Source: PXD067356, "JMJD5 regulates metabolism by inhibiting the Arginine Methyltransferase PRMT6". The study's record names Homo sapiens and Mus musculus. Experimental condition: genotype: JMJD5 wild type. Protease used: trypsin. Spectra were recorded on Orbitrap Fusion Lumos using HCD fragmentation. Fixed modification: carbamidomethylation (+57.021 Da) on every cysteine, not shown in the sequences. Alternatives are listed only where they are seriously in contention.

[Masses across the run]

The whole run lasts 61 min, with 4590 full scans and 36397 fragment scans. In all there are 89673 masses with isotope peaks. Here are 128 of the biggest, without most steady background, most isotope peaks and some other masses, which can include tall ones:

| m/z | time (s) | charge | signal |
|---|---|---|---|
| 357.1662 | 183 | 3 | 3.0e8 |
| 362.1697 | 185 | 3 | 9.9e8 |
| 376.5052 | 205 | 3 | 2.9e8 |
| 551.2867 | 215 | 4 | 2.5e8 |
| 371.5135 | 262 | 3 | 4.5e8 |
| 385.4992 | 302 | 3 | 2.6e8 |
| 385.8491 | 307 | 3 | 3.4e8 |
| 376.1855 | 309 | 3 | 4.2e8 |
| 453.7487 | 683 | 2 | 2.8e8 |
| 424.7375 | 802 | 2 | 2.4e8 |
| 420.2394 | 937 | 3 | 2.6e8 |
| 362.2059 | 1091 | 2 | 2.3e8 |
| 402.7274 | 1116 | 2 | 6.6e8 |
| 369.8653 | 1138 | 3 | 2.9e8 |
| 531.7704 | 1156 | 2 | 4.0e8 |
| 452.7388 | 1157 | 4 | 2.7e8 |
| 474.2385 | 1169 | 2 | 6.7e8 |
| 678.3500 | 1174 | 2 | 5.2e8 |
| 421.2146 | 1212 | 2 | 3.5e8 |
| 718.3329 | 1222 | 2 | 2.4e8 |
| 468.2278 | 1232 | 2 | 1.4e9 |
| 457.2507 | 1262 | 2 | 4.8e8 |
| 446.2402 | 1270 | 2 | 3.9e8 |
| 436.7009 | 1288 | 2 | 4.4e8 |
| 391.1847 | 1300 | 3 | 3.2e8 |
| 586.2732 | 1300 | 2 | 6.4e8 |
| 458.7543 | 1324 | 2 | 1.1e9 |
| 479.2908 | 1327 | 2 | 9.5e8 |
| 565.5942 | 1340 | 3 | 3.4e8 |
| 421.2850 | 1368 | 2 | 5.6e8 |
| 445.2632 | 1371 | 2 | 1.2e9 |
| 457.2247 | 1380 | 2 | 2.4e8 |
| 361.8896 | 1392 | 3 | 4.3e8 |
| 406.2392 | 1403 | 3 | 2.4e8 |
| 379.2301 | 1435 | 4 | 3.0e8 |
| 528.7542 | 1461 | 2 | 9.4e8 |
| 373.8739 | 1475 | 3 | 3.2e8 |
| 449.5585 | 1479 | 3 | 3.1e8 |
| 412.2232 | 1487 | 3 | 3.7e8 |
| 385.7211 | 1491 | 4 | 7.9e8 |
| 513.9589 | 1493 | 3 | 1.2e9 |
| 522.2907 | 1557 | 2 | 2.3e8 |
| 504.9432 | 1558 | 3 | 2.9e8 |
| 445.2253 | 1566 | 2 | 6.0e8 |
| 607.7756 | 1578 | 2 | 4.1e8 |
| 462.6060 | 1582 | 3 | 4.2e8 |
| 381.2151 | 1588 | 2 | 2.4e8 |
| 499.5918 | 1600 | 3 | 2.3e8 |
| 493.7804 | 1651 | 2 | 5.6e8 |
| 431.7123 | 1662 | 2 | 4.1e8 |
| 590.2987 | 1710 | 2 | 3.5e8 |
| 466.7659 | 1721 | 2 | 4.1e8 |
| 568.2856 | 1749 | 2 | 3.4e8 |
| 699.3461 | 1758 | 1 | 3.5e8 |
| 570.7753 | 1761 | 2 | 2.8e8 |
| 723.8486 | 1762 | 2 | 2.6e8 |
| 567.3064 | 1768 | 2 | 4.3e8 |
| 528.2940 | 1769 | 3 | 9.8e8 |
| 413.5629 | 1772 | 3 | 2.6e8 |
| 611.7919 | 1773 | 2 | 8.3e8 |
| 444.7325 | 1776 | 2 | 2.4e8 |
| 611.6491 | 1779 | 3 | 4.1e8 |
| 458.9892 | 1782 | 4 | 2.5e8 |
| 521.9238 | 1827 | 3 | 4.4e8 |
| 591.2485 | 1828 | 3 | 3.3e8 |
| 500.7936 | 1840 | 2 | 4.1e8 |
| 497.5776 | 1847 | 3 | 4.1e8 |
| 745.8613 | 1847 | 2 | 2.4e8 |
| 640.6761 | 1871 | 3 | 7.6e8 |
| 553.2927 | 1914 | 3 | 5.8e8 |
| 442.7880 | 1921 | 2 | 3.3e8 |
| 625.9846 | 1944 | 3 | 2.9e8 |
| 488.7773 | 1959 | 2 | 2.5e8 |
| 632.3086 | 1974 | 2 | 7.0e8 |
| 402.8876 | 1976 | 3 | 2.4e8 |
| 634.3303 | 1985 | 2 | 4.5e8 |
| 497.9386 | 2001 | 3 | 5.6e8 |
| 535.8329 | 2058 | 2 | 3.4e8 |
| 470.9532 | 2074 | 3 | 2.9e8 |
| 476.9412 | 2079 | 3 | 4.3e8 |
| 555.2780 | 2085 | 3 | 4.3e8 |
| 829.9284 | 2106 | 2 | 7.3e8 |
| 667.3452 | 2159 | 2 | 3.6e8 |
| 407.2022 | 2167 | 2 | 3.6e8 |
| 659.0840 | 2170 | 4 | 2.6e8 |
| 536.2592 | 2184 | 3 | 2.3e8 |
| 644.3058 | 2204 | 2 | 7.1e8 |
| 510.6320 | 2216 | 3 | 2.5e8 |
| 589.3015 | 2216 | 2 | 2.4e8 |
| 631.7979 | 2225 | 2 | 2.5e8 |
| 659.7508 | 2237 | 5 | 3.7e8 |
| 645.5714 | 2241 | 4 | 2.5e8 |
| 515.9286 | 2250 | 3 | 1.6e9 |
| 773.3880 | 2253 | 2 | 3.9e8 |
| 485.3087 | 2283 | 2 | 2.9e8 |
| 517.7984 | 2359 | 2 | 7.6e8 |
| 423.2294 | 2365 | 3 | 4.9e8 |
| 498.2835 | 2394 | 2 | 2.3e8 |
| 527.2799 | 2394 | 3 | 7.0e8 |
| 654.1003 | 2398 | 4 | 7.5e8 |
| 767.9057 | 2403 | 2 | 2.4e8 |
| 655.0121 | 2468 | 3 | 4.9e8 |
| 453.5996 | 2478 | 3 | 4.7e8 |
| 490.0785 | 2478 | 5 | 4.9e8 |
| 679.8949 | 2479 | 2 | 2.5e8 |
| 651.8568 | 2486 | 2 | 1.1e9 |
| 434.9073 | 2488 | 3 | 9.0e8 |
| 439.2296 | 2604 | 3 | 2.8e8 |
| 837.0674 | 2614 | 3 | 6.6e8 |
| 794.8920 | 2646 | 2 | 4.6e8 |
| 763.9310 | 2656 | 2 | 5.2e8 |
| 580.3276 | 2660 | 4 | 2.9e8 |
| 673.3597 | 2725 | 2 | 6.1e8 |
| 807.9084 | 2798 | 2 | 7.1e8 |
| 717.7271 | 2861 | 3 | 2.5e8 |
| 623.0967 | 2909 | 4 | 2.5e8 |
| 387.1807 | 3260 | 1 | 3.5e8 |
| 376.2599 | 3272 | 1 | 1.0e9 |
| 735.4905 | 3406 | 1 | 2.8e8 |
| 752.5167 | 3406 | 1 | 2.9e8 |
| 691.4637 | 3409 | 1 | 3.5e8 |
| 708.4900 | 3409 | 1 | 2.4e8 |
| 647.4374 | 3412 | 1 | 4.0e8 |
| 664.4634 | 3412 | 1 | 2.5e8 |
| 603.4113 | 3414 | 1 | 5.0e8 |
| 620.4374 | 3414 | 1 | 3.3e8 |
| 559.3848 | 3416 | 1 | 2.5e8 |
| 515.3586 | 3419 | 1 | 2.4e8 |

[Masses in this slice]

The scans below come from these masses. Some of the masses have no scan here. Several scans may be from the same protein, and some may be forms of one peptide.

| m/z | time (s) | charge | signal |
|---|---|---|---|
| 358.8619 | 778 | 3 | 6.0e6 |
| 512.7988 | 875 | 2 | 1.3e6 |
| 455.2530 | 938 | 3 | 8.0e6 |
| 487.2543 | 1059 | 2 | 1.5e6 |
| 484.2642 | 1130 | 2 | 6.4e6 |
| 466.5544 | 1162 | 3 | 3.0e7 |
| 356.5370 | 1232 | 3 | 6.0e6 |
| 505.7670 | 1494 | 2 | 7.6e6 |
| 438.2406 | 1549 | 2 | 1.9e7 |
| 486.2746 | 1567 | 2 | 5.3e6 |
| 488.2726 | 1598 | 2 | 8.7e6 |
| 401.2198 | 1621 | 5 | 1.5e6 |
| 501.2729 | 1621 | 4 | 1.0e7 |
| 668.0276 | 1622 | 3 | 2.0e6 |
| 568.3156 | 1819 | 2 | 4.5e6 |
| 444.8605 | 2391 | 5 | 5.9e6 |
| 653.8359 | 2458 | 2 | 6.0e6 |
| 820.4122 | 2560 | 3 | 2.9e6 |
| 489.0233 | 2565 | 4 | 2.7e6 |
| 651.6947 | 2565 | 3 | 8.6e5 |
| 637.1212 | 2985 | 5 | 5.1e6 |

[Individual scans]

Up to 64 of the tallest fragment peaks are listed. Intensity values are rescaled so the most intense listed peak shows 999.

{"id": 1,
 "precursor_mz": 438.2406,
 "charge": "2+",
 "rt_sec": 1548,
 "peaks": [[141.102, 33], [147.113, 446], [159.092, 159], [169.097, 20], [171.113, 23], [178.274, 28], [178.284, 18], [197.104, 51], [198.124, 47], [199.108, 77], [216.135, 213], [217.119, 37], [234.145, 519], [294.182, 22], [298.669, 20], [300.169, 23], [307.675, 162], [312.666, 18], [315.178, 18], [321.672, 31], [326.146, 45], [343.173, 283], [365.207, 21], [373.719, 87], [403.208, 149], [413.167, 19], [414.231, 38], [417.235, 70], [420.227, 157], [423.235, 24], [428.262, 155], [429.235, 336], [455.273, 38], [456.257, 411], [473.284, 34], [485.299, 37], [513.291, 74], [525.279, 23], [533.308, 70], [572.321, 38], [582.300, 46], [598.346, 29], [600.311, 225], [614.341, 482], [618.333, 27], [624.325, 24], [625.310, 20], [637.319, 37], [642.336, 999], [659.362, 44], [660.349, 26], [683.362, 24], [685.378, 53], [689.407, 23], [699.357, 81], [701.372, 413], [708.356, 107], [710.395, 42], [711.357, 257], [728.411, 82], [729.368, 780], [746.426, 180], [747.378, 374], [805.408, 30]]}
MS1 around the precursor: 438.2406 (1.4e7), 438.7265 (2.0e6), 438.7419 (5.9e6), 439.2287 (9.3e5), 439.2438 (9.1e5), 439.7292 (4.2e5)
Peak assignments:
* 147.113 = y1
* 234.145 = y2
* 420.227 = y3
* 533.308 = y4
* 689.407 = y5
* 746.426 = y6
* 373.719 = y6^2
* 343.173 = b3
* 456.257 = b4
* 642.336 = b5
* 321.672 = b5^2
* 729.368 = b6
* 216.135 = y2-H2O
* 217.119 = y2-NH3
* 365.207 = y6-NH3^2
* 326.146 = b3-NH3
* 624.325 = b5-H2O
* 625.310 = b5-NH3
* 312.666 = b5-H2O^2
* 711.357 = b6-H2O
* 315.178 = a3
* 428.262 = a4
* 614.341 = a5
* 701.372 = a6
* 429.235 = precursor-H2O^2
* 300.169 = LW internal
* 513.291 = GRLW internal
* 159.092 = immonium W
Candidates, best first:
  [Acetyl]-SGRLWSK: firm, 99%
Protein: Large ribosomal subunit protein eL33 (RPL35A, P18077)

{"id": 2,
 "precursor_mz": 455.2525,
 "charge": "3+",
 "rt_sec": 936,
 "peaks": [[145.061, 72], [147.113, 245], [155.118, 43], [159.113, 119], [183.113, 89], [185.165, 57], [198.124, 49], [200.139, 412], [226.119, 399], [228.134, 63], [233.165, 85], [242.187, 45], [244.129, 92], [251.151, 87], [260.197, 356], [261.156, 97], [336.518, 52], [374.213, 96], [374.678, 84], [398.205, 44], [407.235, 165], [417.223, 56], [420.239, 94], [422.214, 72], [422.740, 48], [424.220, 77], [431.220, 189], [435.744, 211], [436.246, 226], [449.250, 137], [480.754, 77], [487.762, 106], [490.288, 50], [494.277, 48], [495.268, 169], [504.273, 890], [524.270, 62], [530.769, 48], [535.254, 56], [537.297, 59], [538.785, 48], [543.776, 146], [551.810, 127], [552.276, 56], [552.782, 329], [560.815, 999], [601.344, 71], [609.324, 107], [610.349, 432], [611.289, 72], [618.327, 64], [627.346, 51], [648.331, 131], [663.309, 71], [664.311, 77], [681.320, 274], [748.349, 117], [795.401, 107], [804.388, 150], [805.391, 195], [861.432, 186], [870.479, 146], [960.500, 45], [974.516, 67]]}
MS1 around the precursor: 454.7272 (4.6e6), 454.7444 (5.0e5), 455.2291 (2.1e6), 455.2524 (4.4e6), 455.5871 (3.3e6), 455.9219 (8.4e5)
Peak assignments:
* 147.113 = y1
* 260.197 = y2
* 490.288 = y4
* 627.346 = y5
* 870.479 = y7
* 435.744 = y7^2
* 504.273 = y8^2
* 560.815 = y9^2
* 374.213 = y9^3
* 610.349 = y10^2
* 407.235 = y10^3
* 436.246 = y11^3
* 145.061 = b2
* 244.129 = b3
* 494.277 = b5
* 552.782 = b10^2
* 609.324 = b11^2
* 242.187 = y2-H2O
* 495.268 = y8-H2O^2
* 551.810 = y9-H2O^2
* 601.344 = y10-H2O^2
* 226.119 = b3-H2O
* 543.776 = b10-H2O^2
* 449.250 = precursor-H2O^3
* 251.151 = LH internal
Candidates, best first:
  GSVLHSRHTELK: firm, 99%
Protein: Alpha-2-macroglobulin receptor-associated protein (LRPAP1, P30533)

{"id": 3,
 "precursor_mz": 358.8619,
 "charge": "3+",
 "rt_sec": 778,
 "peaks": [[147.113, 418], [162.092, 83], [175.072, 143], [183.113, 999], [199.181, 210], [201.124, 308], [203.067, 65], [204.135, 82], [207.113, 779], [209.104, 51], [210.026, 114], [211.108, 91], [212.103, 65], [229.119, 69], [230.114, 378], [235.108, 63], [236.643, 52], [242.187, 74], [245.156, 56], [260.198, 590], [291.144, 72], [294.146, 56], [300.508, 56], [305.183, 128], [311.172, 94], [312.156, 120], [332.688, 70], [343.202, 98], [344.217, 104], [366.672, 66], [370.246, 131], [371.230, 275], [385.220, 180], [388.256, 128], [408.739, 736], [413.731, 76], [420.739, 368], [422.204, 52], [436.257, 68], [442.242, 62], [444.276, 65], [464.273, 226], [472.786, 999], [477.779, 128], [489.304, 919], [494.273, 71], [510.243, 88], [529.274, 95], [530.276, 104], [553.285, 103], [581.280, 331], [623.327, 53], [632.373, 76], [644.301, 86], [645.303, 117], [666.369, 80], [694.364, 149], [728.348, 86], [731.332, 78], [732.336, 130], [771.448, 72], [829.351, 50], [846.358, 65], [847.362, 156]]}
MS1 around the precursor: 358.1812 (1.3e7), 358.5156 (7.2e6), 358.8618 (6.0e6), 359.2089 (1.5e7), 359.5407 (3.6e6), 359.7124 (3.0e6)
Peak assignments:
* 147.113 = y1
* 260.198 = y2
* 632.373 = y5
* 385.220 = y6^2
* 420.739 = y7^2
* 494.273 = y8^2
* 235.108 = b2
* 242.187 = y2-H2O
* 371.230 = y3-H2O
* 207.113 = a2
* 510.243 = HRSE internal
Candidates, best first:
  SFAHRSELK: firm, 99%
Protein: Delta-1-pyrroline-5-carboxylate synthase (ALDH18A1, P54886)
Probable co-eluting peptide: LLDSDSHTGK (3+, m/z 358.18): y2 204.135, y3 305.183, y4 442.242, y5 529.274, y6 644.301, y7 731.332, y8 846.358

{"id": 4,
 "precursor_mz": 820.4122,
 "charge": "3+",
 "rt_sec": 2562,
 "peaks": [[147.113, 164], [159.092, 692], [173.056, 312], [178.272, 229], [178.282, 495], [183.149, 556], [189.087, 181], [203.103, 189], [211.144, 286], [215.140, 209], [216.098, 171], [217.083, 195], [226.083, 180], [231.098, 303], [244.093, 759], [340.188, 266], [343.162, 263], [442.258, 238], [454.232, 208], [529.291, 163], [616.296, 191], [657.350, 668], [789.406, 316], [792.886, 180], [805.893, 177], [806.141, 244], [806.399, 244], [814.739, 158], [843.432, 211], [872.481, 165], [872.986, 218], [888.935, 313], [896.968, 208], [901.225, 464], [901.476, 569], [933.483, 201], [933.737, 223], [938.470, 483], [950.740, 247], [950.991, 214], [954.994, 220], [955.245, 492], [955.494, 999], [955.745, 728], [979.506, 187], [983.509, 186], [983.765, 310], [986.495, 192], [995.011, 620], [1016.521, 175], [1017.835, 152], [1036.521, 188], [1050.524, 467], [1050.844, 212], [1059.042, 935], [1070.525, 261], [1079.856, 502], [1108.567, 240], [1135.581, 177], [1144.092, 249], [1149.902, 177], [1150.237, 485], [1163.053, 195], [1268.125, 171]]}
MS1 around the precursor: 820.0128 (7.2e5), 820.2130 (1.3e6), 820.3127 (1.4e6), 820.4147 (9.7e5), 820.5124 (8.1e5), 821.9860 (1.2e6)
Peak assignments:
* 147.113 = y1
* 888.935 = y14^2
* 938.470 = y15^2
* 995.011 = y16^2
* 1059.042 = y17^2
* 1108.567 = y18^2
* 1144.092 = y19^2
* 173.056 = b1
* 244.093 = b2
* 343.162 = b3
* 986.495 = y16-NH3^2
* 1050.524 = y17-NH3^2
* 1135.581 = y19-NH3^2
* 226.083 = b2-H2O
* 216.098 = a2
* 814.739 = precursor-NH3^3
Candidates, best first:
  [Carbamyl]-EAVQLVNTREEVEDLCRLDK: tentative, 40%
Protein: Delta-1-pyrroline-5-carboxylate synthase (ALDH18A1, P54886), if the peptide is right

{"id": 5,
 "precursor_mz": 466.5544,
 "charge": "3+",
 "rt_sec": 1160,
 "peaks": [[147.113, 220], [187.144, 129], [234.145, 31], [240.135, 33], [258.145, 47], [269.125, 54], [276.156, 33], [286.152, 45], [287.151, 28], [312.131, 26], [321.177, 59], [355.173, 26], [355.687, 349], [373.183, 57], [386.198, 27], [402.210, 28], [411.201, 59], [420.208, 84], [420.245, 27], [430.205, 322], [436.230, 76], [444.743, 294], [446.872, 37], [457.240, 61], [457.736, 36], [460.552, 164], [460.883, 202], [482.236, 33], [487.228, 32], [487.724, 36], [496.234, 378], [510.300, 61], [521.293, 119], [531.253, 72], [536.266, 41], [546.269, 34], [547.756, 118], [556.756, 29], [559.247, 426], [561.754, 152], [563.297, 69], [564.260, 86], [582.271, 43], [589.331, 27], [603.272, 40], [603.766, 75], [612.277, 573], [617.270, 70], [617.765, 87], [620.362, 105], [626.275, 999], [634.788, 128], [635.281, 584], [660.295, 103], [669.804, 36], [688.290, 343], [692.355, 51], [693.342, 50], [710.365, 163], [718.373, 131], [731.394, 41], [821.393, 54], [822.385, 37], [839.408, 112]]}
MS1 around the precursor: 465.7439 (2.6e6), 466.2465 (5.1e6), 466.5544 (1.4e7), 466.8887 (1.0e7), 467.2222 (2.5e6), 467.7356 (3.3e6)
Peak assignments:
* 147.113 = y1
* 276.156 = y2
* 563.297 = y4
* 710.365 = y5
* 355.687 = y5^2
* 839.408 = y6
* 420.208 = y6^2
* 556.756 = y9^2
* 286.152 = b2
* 373.183 = b3
* 430.205 = b4
* 559.247 = b5
* 688.290 = b6
* 496.234 = b8^2
* 561.754 = b9^2
* 626.275 = b10^2
* 258.145 = y2-H2O
* 546.269 = y4-NH3
* 692.355 = y5-H2O
* 693.342 = y5-NH3
* 821.393 = y6-H2O
* 822.385 = y6-NH3
* 411.201 = y6-H2O^2
* 547.756 = y9-H2O^2
* 612.277 = y10-H2O^2
* 269.125 = b2-NH3
* 355.173 = b3-H2O
* 487.228 = b8-H2O^2
* 487.724 = b8-NH3^2
* 617.270 = b10-H2O^2
* 617.765 = b10-NH3^2
* 402.210 = a4
* 531.253 = a5
* 660.295 = a6
* 460.552 = precursor-H2O^3
* 460.883 = precursor-NH3^3
* 564.260 = EFRM internal
Candidates, best first:
  RESGEEFRMEK: firm, 99%
Protein: Alpha-2-macroglobulin receptor-associated protein (LRPAP1, P30533)

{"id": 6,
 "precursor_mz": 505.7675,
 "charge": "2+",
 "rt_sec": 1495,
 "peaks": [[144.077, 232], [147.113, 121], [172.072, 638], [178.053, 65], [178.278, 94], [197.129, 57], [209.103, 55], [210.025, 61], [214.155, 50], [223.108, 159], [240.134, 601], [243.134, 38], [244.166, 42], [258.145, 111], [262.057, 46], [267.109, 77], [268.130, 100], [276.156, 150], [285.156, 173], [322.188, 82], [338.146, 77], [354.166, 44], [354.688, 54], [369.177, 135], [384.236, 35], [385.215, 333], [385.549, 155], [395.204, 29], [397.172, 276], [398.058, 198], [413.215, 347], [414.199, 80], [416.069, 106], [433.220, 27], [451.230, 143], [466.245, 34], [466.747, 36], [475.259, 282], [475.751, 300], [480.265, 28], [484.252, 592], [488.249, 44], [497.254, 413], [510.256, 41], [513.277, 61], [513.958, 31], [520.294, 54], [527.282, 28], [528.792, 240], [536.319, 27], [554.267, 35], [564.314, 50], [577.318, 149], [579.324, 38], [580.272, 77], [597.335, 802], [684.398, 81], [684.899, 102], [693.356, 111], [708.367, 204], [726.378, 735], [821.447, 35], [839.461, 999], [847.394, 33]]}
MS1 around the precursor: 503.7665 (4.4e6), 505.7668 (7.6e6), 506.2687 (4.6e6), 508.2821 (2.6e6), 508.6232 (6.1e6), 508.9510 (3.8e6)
Peak assignments:
* 147.113 = y1
* 276.156 = y2
* 413.215 = y3
* 484.252 = y4
* 597.335 = y5
* 726.378 = y6
* 839.461 = y7
* 172.072 = b1
* 285.156 = b2
* 414.199 = b3
* 527.282 = b4
* 258.145 = y2-H2O
* 395.204 = y3-H2O
* 466.245 = y4-H2O
* 579.324 = y5-H2O
* 708.367 = y6-H2O
* 354.688 = y6-H2O^2
* 821.447 = y7-H2O
* 268.130 = b2-NH3
* 397.172 = b3-NH3
* 510.256 = b4-NH3
* 847.394 = b7-NH3
* 144.077 = a1
* 497.254 = precursor-NH3^2
* 209.103 = AH internal
* 243.134 = LE internal
* 267.109 = HE internal
* 322.188 = IAH internal
* 338.146 = AHE internal
* 451.230 = EIAH internal
Candidates, best first:
  [Carbamyl]-QLEIAHEK: fair, 80%
Protein: Alpha-2-macroglobulin receptor-associated protein (LRPAP1, P30533), if the peptide is right

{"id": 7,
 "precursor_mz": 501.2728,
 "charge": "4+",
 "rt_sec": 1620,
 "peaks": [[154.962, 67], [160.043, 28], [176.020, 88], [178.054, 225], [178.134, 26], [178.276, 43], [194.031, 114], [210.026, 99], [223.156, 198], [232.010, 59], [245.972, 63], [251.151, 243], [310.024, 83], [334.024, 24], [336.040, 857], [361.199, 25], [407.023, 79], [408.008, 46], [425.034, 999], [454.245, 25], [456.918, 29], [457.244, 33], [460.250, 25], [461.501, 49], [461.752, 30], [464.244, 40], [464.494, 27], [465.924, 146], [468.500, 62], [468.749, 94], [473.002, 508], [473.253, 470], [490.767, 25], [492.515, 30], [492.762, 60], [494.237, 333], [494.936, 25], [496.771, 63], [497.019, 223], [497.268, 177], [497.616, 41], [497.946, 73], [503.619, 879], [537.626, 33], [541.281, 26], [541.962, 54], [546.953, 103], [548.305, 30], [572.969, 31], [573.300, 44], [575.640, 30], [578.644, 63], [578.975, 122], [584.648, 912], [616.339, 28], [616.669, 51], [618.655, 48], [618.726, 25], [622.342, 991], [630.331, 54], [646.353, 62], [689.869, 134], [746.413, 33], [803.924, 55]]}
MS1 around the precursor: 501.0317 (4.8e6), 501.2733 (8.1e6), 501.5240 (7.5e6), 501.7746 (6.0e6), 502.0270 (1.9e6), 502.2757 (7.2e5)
Peak assignments:
* 548.305 = y9^2
* 465.924 = y12^3
* 503.619 = y13^3
* 541.962 = y14^3
* 584.648 = y15^3
* 622.342 = y16^3
* 251.151 = b2
* 494.237 = b4
* 454.245 = b8^2
* 497.616 = b13^3
* 646.353 = y11-NH3^2
* 689.869 = y12-NH3^2
* 746.413 = y13-NH3^2
* 803.924 = y14-NH3^2
* 361.199 = b3-H2O
* 223.156 = a2
* 496.771 = precursor-H2O^4
* 497.019 = precursor-NH3^4
* 497.268 = precursor-NH3^4 isotope
* 497.946 = b13^3 isotope
Candidates, best first:
  HLQDLSGRISRARHNEL: good, 90%
Protein: Alpha-2-macroglobulin receptor-associated protein (LRPAP1, P30533)

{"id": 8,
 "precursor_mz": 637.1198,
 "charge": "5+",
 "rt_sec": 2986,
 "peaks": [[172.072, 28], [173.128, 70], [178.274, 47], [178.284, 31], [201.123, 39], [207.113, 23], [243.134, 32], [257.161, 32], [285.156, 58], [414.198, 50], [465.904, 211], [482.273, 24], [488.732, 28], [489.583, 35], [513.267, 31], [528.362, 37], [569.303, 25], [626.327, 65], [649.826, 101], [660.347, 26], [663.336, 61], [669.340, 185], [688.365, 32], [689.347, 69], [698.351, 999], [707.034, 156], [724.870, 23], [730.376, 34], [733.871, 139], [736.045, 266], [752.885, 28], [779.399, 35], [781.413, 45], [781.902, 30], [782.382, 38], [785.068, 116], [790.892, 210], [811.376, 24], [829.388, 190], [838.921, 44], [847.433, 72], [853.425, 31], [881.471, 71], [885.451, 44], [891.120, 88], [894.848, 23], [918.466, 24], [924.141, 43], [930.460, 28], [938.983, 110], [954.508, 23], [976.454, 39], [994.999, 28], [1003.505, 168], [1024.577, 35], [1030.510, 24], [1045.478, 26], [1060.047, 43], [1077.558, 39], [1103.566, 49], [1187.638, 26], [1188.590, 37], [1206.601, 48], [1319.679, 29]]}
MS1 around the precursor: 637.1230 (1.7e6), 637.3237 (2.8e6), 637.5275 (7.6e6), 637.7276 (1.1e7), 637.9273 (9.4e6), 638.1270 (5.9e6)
Peak assignments:
* 660.347 = y10^2
* 724.870 = y11^2
* 781.413 = y12^2
* 881.471 = y14^2
* 938.983 = y15^2
* 626.327 = y15^3
* 1003.505 = y16^2
* 669.340 = y16^3
* 1060.047 = y17^2
* 707.034 = y17^3
* 1103.566 = y18^2
* 736.045 = y18^3
* 785.068 = y19^3
* 482.273 = b4
* 569.303 = b5
* 285.156 = b5^2
* 698.351 = b6
* 829.388 = b7
* 976.454 = b8
* 488.732 = b8^2
* 994.999 = y16-NH3^2
* 811.376 = b7-H2O
* 1045.478 = b9-H2O
* 173.128 = SL-CO internal
* 201.123 = SL internal
* 243.134 = LE internal
Candidates, best first:
  ERPVSEMFSLEDSIIEREMMIRNLEK: good, 90%
Protein: Tyrosine-protein phosphatase non-receptor type 14 (PTPN14, Q15678)

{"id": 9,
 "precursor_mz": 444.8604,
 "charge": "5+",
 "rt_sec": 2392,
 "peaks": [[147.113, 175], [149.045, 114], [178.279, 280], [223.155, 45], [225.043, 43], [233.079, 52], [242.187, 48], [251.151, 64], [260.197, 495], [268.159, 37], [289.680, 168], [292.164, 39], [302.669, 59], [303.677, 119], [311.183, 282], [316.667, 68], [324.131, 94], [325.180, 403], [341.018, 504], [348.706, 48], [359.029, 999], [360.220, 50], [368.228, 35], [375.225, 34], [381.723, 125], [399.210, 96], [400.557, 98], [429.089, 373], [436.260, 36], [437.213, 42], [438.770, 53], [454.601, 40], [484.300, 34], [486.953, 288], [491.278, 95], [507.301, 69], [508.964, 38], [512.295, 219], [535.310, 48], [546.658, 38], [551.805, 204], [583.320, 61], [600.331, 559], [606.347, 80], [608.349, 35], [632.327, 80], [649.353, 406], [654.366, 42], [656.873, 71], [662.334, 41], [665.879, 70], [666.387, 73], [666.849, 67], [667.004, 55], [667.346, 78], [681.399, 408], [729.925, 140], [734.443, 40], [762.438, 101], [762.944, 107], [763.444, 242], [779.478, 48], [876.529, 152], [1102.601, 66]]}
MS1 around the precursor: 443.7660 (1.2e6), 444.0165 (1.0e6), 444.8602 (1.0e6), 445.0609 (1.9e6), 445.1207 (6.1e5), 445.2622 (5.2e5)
Peak assignments:
* 147.113 = y1
* 260.197 = y2
* 375.225 = y3
* 583.320 = y5
* 292.164 = y5^2
* 348.706 = y6^2
* 681.399 = y12^2
* 454.601 = y12^3
* 729.925 = y13^2
* 486.953 = y13^3
* 399.210 = b3
* 512.295 = b4
* 649.353 = b5
* 325.180 = b5^2
* 762.438 = b6
* 381.723 = b6^2
* 762.944 = b13^2
* 508.964 = b13^3
* 546.658 = b14^3
* 654.366 = b17^3
* 242.187 = y2-H2O
* 632.327 = b5-NH3
* 316.667 = b5-NH3^2
* 484.300 = a4
* 734.443 = a6
* 324.131 = HAD internal
* 437.213 = LHAD internal
* 535.310 = QRLH internal
Candidates, best first:
  [Carbamyl]-AQRLHLPPVRLAELHADLK: fair, 80%
Protein: Alpha-2-macroglobulin receptor-associated protein (LRPAP1, P30533), if the peptide is right

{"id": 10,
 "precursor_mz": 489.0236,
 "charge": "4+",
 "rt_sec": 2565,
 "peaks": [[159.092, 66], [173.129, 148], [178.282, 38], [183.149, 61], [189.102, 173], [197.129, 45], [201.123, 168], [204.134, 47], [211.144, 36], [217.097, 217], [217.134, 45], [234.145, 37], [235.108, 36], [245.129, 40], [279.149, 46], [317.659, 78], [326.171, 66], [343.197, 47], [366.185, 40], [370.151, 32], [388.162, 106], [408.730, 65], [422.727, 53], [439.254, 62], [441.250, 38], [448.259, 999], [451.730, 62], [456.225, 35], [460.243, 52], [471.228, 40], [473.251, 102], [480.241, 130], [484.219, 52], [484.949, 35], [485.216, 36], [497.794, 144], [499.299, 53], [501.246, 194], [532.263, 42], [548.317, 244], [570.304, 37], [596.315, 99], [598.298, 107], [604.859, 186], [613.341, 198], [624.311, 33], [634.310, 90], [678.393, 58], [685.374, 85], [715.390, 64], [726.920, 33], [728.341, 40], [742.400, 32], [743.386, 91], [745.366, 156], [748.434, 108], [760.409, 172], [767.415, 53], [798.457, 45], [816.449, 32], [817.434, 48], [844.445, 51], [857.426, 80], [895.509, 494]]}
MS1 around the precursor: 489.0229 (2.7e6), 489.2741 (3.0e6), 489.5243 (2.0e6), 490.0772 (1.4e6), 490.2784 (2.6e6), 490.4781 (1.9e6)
Peak assignments:
* 204.134 = y2
* 685.374 = y6
* 798.457 = y7
* 895.509 = y8
* 448.259 = y8^2
* 497.794 = y9^2
* 548.317 = y10^2
* 604.859 = y11^2
* 678.393 = y12^2
* 726.920 = y13^2
* 484.949 = y13^3
* 388.162 = b3
* 501.246 = b4
* 598.298 = b5
* 745.366 = b6
* 439.254 = y8-H2O^2
* 370.151 = b3-H2O
* 484.219 = b4-NH3
* 728.341 = b6-NH3
* 473.251 = a4
* 570.304 = a5
* 173.129 = TV-CO internal
* 183.149 = IP-CO internal
* 197.129 = VP internal
* 201.123 = TV internal
* 211.144 = IP internal
* 217.134 = PF-CO internal
* 245.129 = PF internal
* 159.092 = immonium W
Candidates, best first:
  WSNIPFITVPLSRTHGK: firm, 99%
Protein: Delta-1-pyrroline-5-carboxylate synthase (ALDH18A1, P54886)

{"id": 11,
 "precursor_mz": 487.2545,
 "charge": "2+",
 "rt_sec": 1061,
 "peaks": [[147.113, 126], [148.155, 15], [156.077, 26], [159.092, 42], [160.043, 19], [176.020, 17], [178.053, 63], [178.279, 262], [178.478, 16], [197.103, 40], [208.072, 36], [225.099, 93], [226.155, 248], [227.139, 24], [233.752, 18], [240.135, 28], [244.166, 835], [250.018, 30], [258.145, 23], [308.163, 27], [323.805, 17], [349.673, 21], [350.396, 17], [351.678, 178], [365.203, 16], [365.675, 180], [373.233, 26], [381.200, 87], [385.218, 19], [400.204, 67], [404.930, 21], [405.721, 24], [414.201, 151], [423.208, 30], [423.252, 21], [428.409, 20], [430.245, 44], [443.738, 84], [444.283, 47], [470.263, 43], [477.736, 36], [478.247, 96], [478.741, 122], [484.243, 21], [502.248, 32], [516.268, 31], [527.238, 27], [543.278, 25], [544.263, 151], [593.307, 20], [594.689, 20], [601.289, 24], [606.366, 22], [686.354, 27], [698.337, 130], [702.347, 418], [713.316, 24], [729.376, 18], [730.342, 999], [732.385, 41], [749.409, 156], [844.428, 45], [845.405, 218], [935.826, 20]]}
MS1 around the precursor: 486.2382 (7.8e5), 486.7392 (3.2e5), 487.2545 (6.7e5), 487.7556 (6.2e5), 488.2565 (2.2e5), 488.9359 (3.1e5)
Peak assignments:
* 147.113 = y1
* 244.166 = y2
* 430.245 = y3
* 593.307 = y4
* 749.409 = y5
* 443.738 = y6^2
* 225.099 = b2
* 381.200 = b3
* 544.263 = b4
* 730.342 = b5
* 365.675 = b5^2
* 414.201 = b6^2
* 226.155 = y2-H2O
* 227.139 = y2-NH3
* 732.385 = y5-NH3
* 527.238 = b4-NH3
* 713.316 = b5-NH3
* 197.103 = a2
* 516.268 = a4
* 702.347 = a5
* 478.247 = precursor-H2O^2
* 478.741 = precursor-NH3^2
* 159.092 = immonium W
Candidates, best first:
  SHRYWPK: firm, 99%
Protein: Tyrosine-protein phosphatase non-receptor type 14 (PTPN14, Q15678)

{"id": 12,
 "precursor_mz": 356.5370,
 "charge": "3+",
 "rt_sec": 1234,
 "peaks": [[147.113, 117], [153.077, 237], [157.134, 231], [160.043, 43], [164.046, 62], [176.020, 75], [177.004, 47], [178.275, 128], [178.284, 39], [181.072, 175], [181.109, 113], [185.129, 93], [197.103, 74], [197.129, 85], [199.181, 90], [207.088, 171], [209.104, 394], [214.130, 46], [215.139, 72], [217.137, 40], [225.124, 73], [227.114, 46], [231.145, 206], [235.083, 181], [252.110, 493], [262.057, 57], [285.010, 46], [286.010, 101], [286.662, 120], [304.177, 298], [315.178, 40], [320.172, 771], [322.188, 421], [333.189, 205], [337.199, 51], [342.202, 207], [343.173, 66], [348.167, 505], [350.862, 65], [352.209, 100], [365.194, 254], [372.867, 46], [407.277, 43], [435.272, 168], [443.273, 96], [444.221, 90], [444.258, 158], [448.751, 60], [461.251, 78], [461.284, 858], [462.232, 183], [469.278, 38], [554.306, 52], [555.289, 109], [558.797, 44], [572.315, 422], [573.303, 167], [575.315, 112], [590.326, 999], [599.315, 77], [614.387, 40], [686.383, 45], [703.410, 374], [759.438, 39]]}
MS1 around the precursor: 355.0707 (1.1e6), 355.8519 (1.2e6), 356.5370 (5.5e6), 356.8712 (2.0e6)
Peak assignments:
* 147.113 = y1
* 461.284 = y4
* 231.145 = y4^2
* 590.326 = y5
* 703.410 = y6
* 352.209 = y6^2
* 181.072 = b1
* 252.110 = b2
* 365.194 = b3
* 461.251 = b8^2
* 443.273 = y4-H2O
* 444.258 = y4-NH3
* 572.315 = y5-H2O
* 573.303 = y5-NH3
* 286.662 = y5-H2O^2
* 686.383 = y6-NH3
* 153.077 = a1
* 337.199 = a3
* 350.862 = precursor-NH3^3
* 157.134 = AL-CO internal
* 185.129 = AL internal
* 214.130 = GR internal
* 315.178 = GRT internal
* 343.173 = EGR internal
* 444.221 = EGRT internal
Candidates, best first:
  [Carbamyl]-HALLEGRTK: good, 85%
Protein: Alpha-2-macroglobulin receptor-associated protein (LRPAP1, P30533)

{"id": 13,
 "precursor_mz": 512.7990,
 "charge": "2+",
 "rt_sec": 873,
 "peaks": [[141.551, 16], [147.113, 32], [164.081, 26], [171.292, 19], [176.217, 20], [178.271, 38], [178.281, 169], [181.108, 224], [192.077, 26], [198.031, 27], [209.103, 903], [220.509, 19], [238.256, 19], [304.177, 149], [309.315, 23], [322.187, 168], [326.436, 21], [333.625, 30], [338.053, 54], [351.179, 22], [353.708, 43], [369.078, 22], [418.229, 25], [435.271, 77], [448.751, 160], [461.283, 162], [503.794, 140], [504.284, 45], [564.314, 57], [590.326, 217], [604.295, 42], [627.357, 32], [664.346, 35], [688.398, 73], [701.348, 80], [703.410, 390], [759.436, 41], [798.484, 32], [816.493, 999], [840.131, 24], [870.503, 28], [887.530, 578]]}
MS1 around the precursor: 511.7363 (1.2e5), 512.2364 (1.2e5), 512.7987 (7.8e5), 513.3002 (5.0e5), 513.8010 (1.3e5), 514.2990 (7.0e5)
Compared with scan 12, this peptide measures about 43.01 Da lighter. The peaks in common include that scan's y1, y4, y5 and y6. Shifted by that mass: scan 12's b2 to 209.103, b3 to 322.187.
Peak assignments:
* 147.113 = y1
* 461.283 = y4
* 590.326 = y5
* 703.410 = y6
* 816.493 = y7
* 887.530 = y8
* 209.103 = b2
* 322.187 = b3
* 435.271 = b4
* 564.314 = b5
* 798.484 = y7-H2O
* 870.503 = y8-NH3
* 304.177 = b3-H2O
* 181.108 = a2
* 503.794 = precursor-H2O^2
* 504.284 = precursor-NH3^2
Candidates, best first:
  HALLEGRTK: firm, 99%
Protein: Alpha-2-macroglobulin receptor-associated protein (LRPAP1, P30533)

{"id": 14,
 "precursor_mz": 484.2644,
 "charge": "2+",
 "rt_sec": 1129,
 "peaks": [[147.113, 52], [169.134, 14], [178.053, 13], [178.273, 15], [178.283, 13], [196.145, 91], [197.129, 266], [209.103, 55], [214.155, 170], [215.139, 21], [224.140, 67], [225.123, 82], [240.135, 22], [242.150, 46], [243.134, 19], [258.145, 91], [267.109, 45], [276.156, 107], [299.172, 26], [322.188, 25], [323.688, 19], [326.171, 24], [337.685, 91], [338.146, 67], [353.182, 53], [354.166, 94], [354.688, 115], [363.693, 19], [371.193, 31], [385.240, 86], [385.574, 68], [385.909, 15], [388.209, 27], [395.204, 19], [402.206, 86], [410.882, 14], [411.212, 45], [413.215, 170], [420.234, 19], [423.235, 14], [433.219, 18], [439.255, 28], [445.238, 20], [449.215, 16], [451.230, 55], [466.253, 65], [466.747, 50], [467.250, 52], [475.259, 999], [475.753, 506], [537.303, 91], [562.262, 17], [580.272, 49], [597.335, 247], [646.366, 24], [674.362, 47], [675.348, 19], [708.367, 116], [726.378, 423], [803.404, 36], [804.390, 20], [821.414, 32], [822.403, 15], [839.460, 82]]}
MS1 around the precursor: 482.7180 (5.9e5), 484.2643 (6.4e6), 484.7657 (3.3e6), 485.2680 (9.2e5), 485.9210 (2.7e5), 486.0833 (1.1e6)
Peak assignments:
* 147.113 = y1
* 276.156 = y2
* 413.215 = y3
* 597.335 = y5
* 299.172 = y5^2
* 726.378 = y6
* 363.693 = y6^2
* 839.460 = y7
* 420.234 = y7^2
* 242.150 = b2
* 371.193 = b3
* 821.414 = b7
* 411.212 = b7^2
* 258.145 = y2-H2O
* 395.204 = y3-H2O
* 708.367 = y6-H2O
* 354.688 = y6-H2O^2
* 224.140 = b2-H2O
* 225.123 = b2-NH3
* 353.182 = b3-H2O
* 354.166 = b3-NH3
* 467.250 = b4-NH3
* 537.303 = b5-H2O
* 674.362 = b6-H2O
* 675.348 = b6-NH3
* 337.685 = b6-H2O^2
* 803.404 = b7-H2O
* 804.390 = b7-NH3
* 402.206 = b7-H2O^2
* 214.155 = a2
* 475.259 = precursor-H2O^2
* 475.753 = precursor-NH3^2
* 209.103 = AH internal
* 215.139 = LE-CO internal
* 243.134 = LE internal
* 267.109 = HE internal
* 322.188 = IAH internal
* 338.146 = AHE internal
* 451.230 = EIAH internal
Candidates, best first:
  QLEIAHEK: firm, 99%
Protein: Alpha-2-macroglobulin receptor-associated protein (LRPAP1, P30533)

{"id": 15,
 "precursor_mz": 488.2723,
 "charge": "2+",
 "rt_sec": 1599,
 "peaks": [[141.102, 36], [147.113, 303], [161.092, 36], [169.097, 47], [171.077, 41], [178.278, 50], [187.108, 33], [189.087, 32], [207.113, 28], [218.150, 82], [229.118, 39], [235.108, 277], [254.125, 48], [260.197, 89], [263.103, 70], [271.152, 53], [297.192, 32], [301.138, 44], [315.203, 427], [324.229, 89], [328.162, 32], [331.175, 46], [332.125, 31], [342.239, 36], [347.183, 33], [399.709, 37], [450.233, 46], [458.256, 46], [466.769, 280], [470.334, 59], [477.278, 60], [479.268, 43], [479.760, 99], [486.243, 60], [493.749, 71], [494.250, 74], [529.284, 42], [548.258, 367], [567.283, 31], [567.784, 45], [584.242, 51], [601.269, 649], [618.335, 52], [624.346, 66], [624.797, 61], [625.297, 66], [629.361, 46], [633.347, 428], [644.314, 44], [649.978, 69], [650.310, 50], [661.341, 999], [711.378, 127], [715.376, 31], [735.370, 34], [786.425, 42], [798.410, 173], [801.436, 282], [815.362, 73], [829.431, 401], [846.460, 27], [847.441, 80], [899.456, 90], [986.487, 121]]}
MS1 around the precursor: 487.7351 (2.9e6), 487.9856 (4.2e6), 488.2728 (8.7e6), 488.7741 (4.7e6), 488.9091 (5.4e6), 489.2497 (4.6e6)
Peak assignments:
* 147.113 = y1
* 218.150 = y2
* 315.203 = y3
* 629.361 = y6
* 347.183 = b2
* 548.258 = b4
* 661.341 = b5
* 331.175 = b5^2
* 829.431 = b7
* 297.192 = y3-H2O
* 644.314 = b5-NH3
* 633.347 = a5
* 801.436 = a7
* 479.268 = precursor-H2O^2
* 479.760 = precursor-NH3^2
Candidates, best first:
  [Carbamyl]-FRSNLPAK: fair, 80%
Protein: Large ribosomal subunit protein eL33 (RPL35A, P18077), if the peptide is right

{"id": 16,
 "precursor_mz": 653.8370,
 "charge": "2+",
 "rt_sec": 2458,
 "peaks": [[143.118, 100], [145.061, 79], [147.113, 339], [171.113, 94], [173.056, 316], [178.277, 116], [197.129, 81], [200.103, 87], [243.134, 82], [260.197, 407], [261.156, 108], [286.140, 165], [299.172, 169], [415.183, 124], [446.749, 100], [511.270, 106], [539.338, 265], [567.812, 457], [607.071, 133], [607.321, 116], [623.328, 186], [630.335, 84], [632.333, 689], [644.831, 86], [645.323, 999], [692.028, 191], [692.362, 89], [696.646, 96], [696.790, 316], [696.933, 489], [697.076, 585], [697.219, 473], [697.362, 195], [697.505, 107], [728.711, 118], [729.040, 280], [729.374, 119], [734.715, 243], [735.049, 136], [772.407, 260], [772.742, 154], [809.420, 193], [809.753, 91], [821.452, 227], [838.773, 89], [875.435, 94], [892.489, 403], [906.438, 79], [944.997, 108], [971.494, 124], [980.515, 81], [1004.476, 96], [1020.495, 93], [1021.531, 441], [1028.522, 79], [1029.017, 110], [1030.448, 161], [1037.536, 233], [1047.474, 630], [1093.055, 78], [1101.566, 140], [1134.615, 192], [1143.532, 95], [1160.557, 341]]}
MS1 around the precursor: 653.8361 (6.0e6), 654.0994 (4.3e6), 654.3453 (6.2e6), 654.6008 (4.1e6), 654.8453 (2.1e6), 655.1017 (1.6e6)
Peak assignments:
* 147.113 = y1
* 260.197 = y2
* 821.452 = y6
* 892.489 = y7
* 446.749 = y7^2
* 1021.531 = y8
* 511.270 = y8^2
* 1134.615 = y9
* 567.812 = y9^2
* 173.056 = b1
* 286.140 = b2
* 415.183 = b3
* 1047.474 = b8
* 1160.557 = b9
* 1030.448 = b8-NH3
* 1143.532 = b9-NH3
* 145.061 = a1
* 644.831 = precursor-H2O^2
* 645.323 = precursor-NH3^2
* 243.134 = LE internal
Candidates, best first:
  [Carbamyl]-ELEAFREELK: good, 90%
Protein: Alpha-2-macroglobulin receptor-associated protein (LRPAP1, P30533)

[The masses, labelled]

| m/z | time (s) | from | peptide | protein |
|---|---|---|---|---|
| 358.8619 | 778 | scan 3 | SFAHRSELK | ALDH18A1 |
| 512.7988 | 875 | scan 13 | HALLEGRTK | LRPAP1 |
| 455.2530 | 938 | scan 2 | GSVLHSRHTELK | LRPAP1 |
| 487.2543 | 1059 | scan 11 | SHRYWPK | PTPN14 |
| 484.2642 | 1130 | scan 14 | QLEIAHEK | LRPAP1 |
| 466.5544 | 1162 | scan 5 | RESGEEFRMEK | LRPAP1 |
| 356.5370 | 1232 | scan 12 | [Carbamyl]-HALLEGRTK | LRPAP1 |
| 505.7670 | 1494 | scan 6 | [Carbamyl]-QLEIAHEK (uncertain) | LRPAP1, if the peptide is right |
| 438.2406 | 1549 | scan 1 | [Acetyl]-SGRLWSK | RPL35A |
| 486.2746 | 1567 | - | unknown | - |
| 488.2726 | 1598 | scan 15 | [Carbamyl]-FRSNLPAK (uncertain) | RPL35A, if the peptide is right |
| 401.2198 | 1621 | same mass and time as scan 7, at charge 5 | HLQDLSGRISRARHNEL | LRPAP1 |
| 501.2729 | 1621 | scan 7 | HLQDLSGRISRARHNEL | LRPAP1 |
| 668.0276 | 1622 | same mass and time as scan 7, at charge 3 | HLQDLSGRISRARHNEL | LRPAP1 |
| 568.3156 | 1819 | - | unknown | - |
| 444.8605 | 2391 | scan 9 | [Carbamyl]-AQRLHLPPVRLAELHADLK (uncertain) | LRPAP1, if the peptide is right |
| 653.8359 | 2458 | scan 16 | [Carbamyl]-ELEAFREELK | LRPAP1 |
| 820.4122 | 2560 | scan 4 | [Carbamyl]-EAVQLVNTREEVEDLCRLDK (only a guess) | ALDH18A1, if the peptide is right |
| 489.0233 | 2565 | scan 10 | WSNIPFITVPLSRTHGK | ALDH18A1 |
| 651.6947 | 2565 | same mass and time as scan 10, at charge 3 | WSNIPFITVPLSRTHGK | ALDH18A1 |
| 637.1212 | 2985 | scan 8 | ERPVSEMFSLEDSIIEREMMIRNLEK | PTPN14 |

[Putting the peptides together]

- Scans 2, 5, 7, 12, 13, 14 and 16: 6 peptides of Alpha-2-macroglobulin receptor-associated protein (LRPAP1, P30533). These scans cover residues 48-58, 214-225, 273-282, 297-304, 324-332 and 341-357 of its 357 residues. Scans 6 and 9 may belong here too.
- Scans 3 and 10: 2 peptides of Delta-1-pyrroline-5-carboxylate synthase (ALDH18A1, P54886). These scans cover residues 43-68 of its 795 residues. Scan 4 may belong here too.
- Scans 8 and 11: 2 peptides of Tyrosine-protein phosphatase non-receptor type 14 (PTPN14, Q15678). These scans cover residues 827-852 and 1019-1025 of its 1187 residues.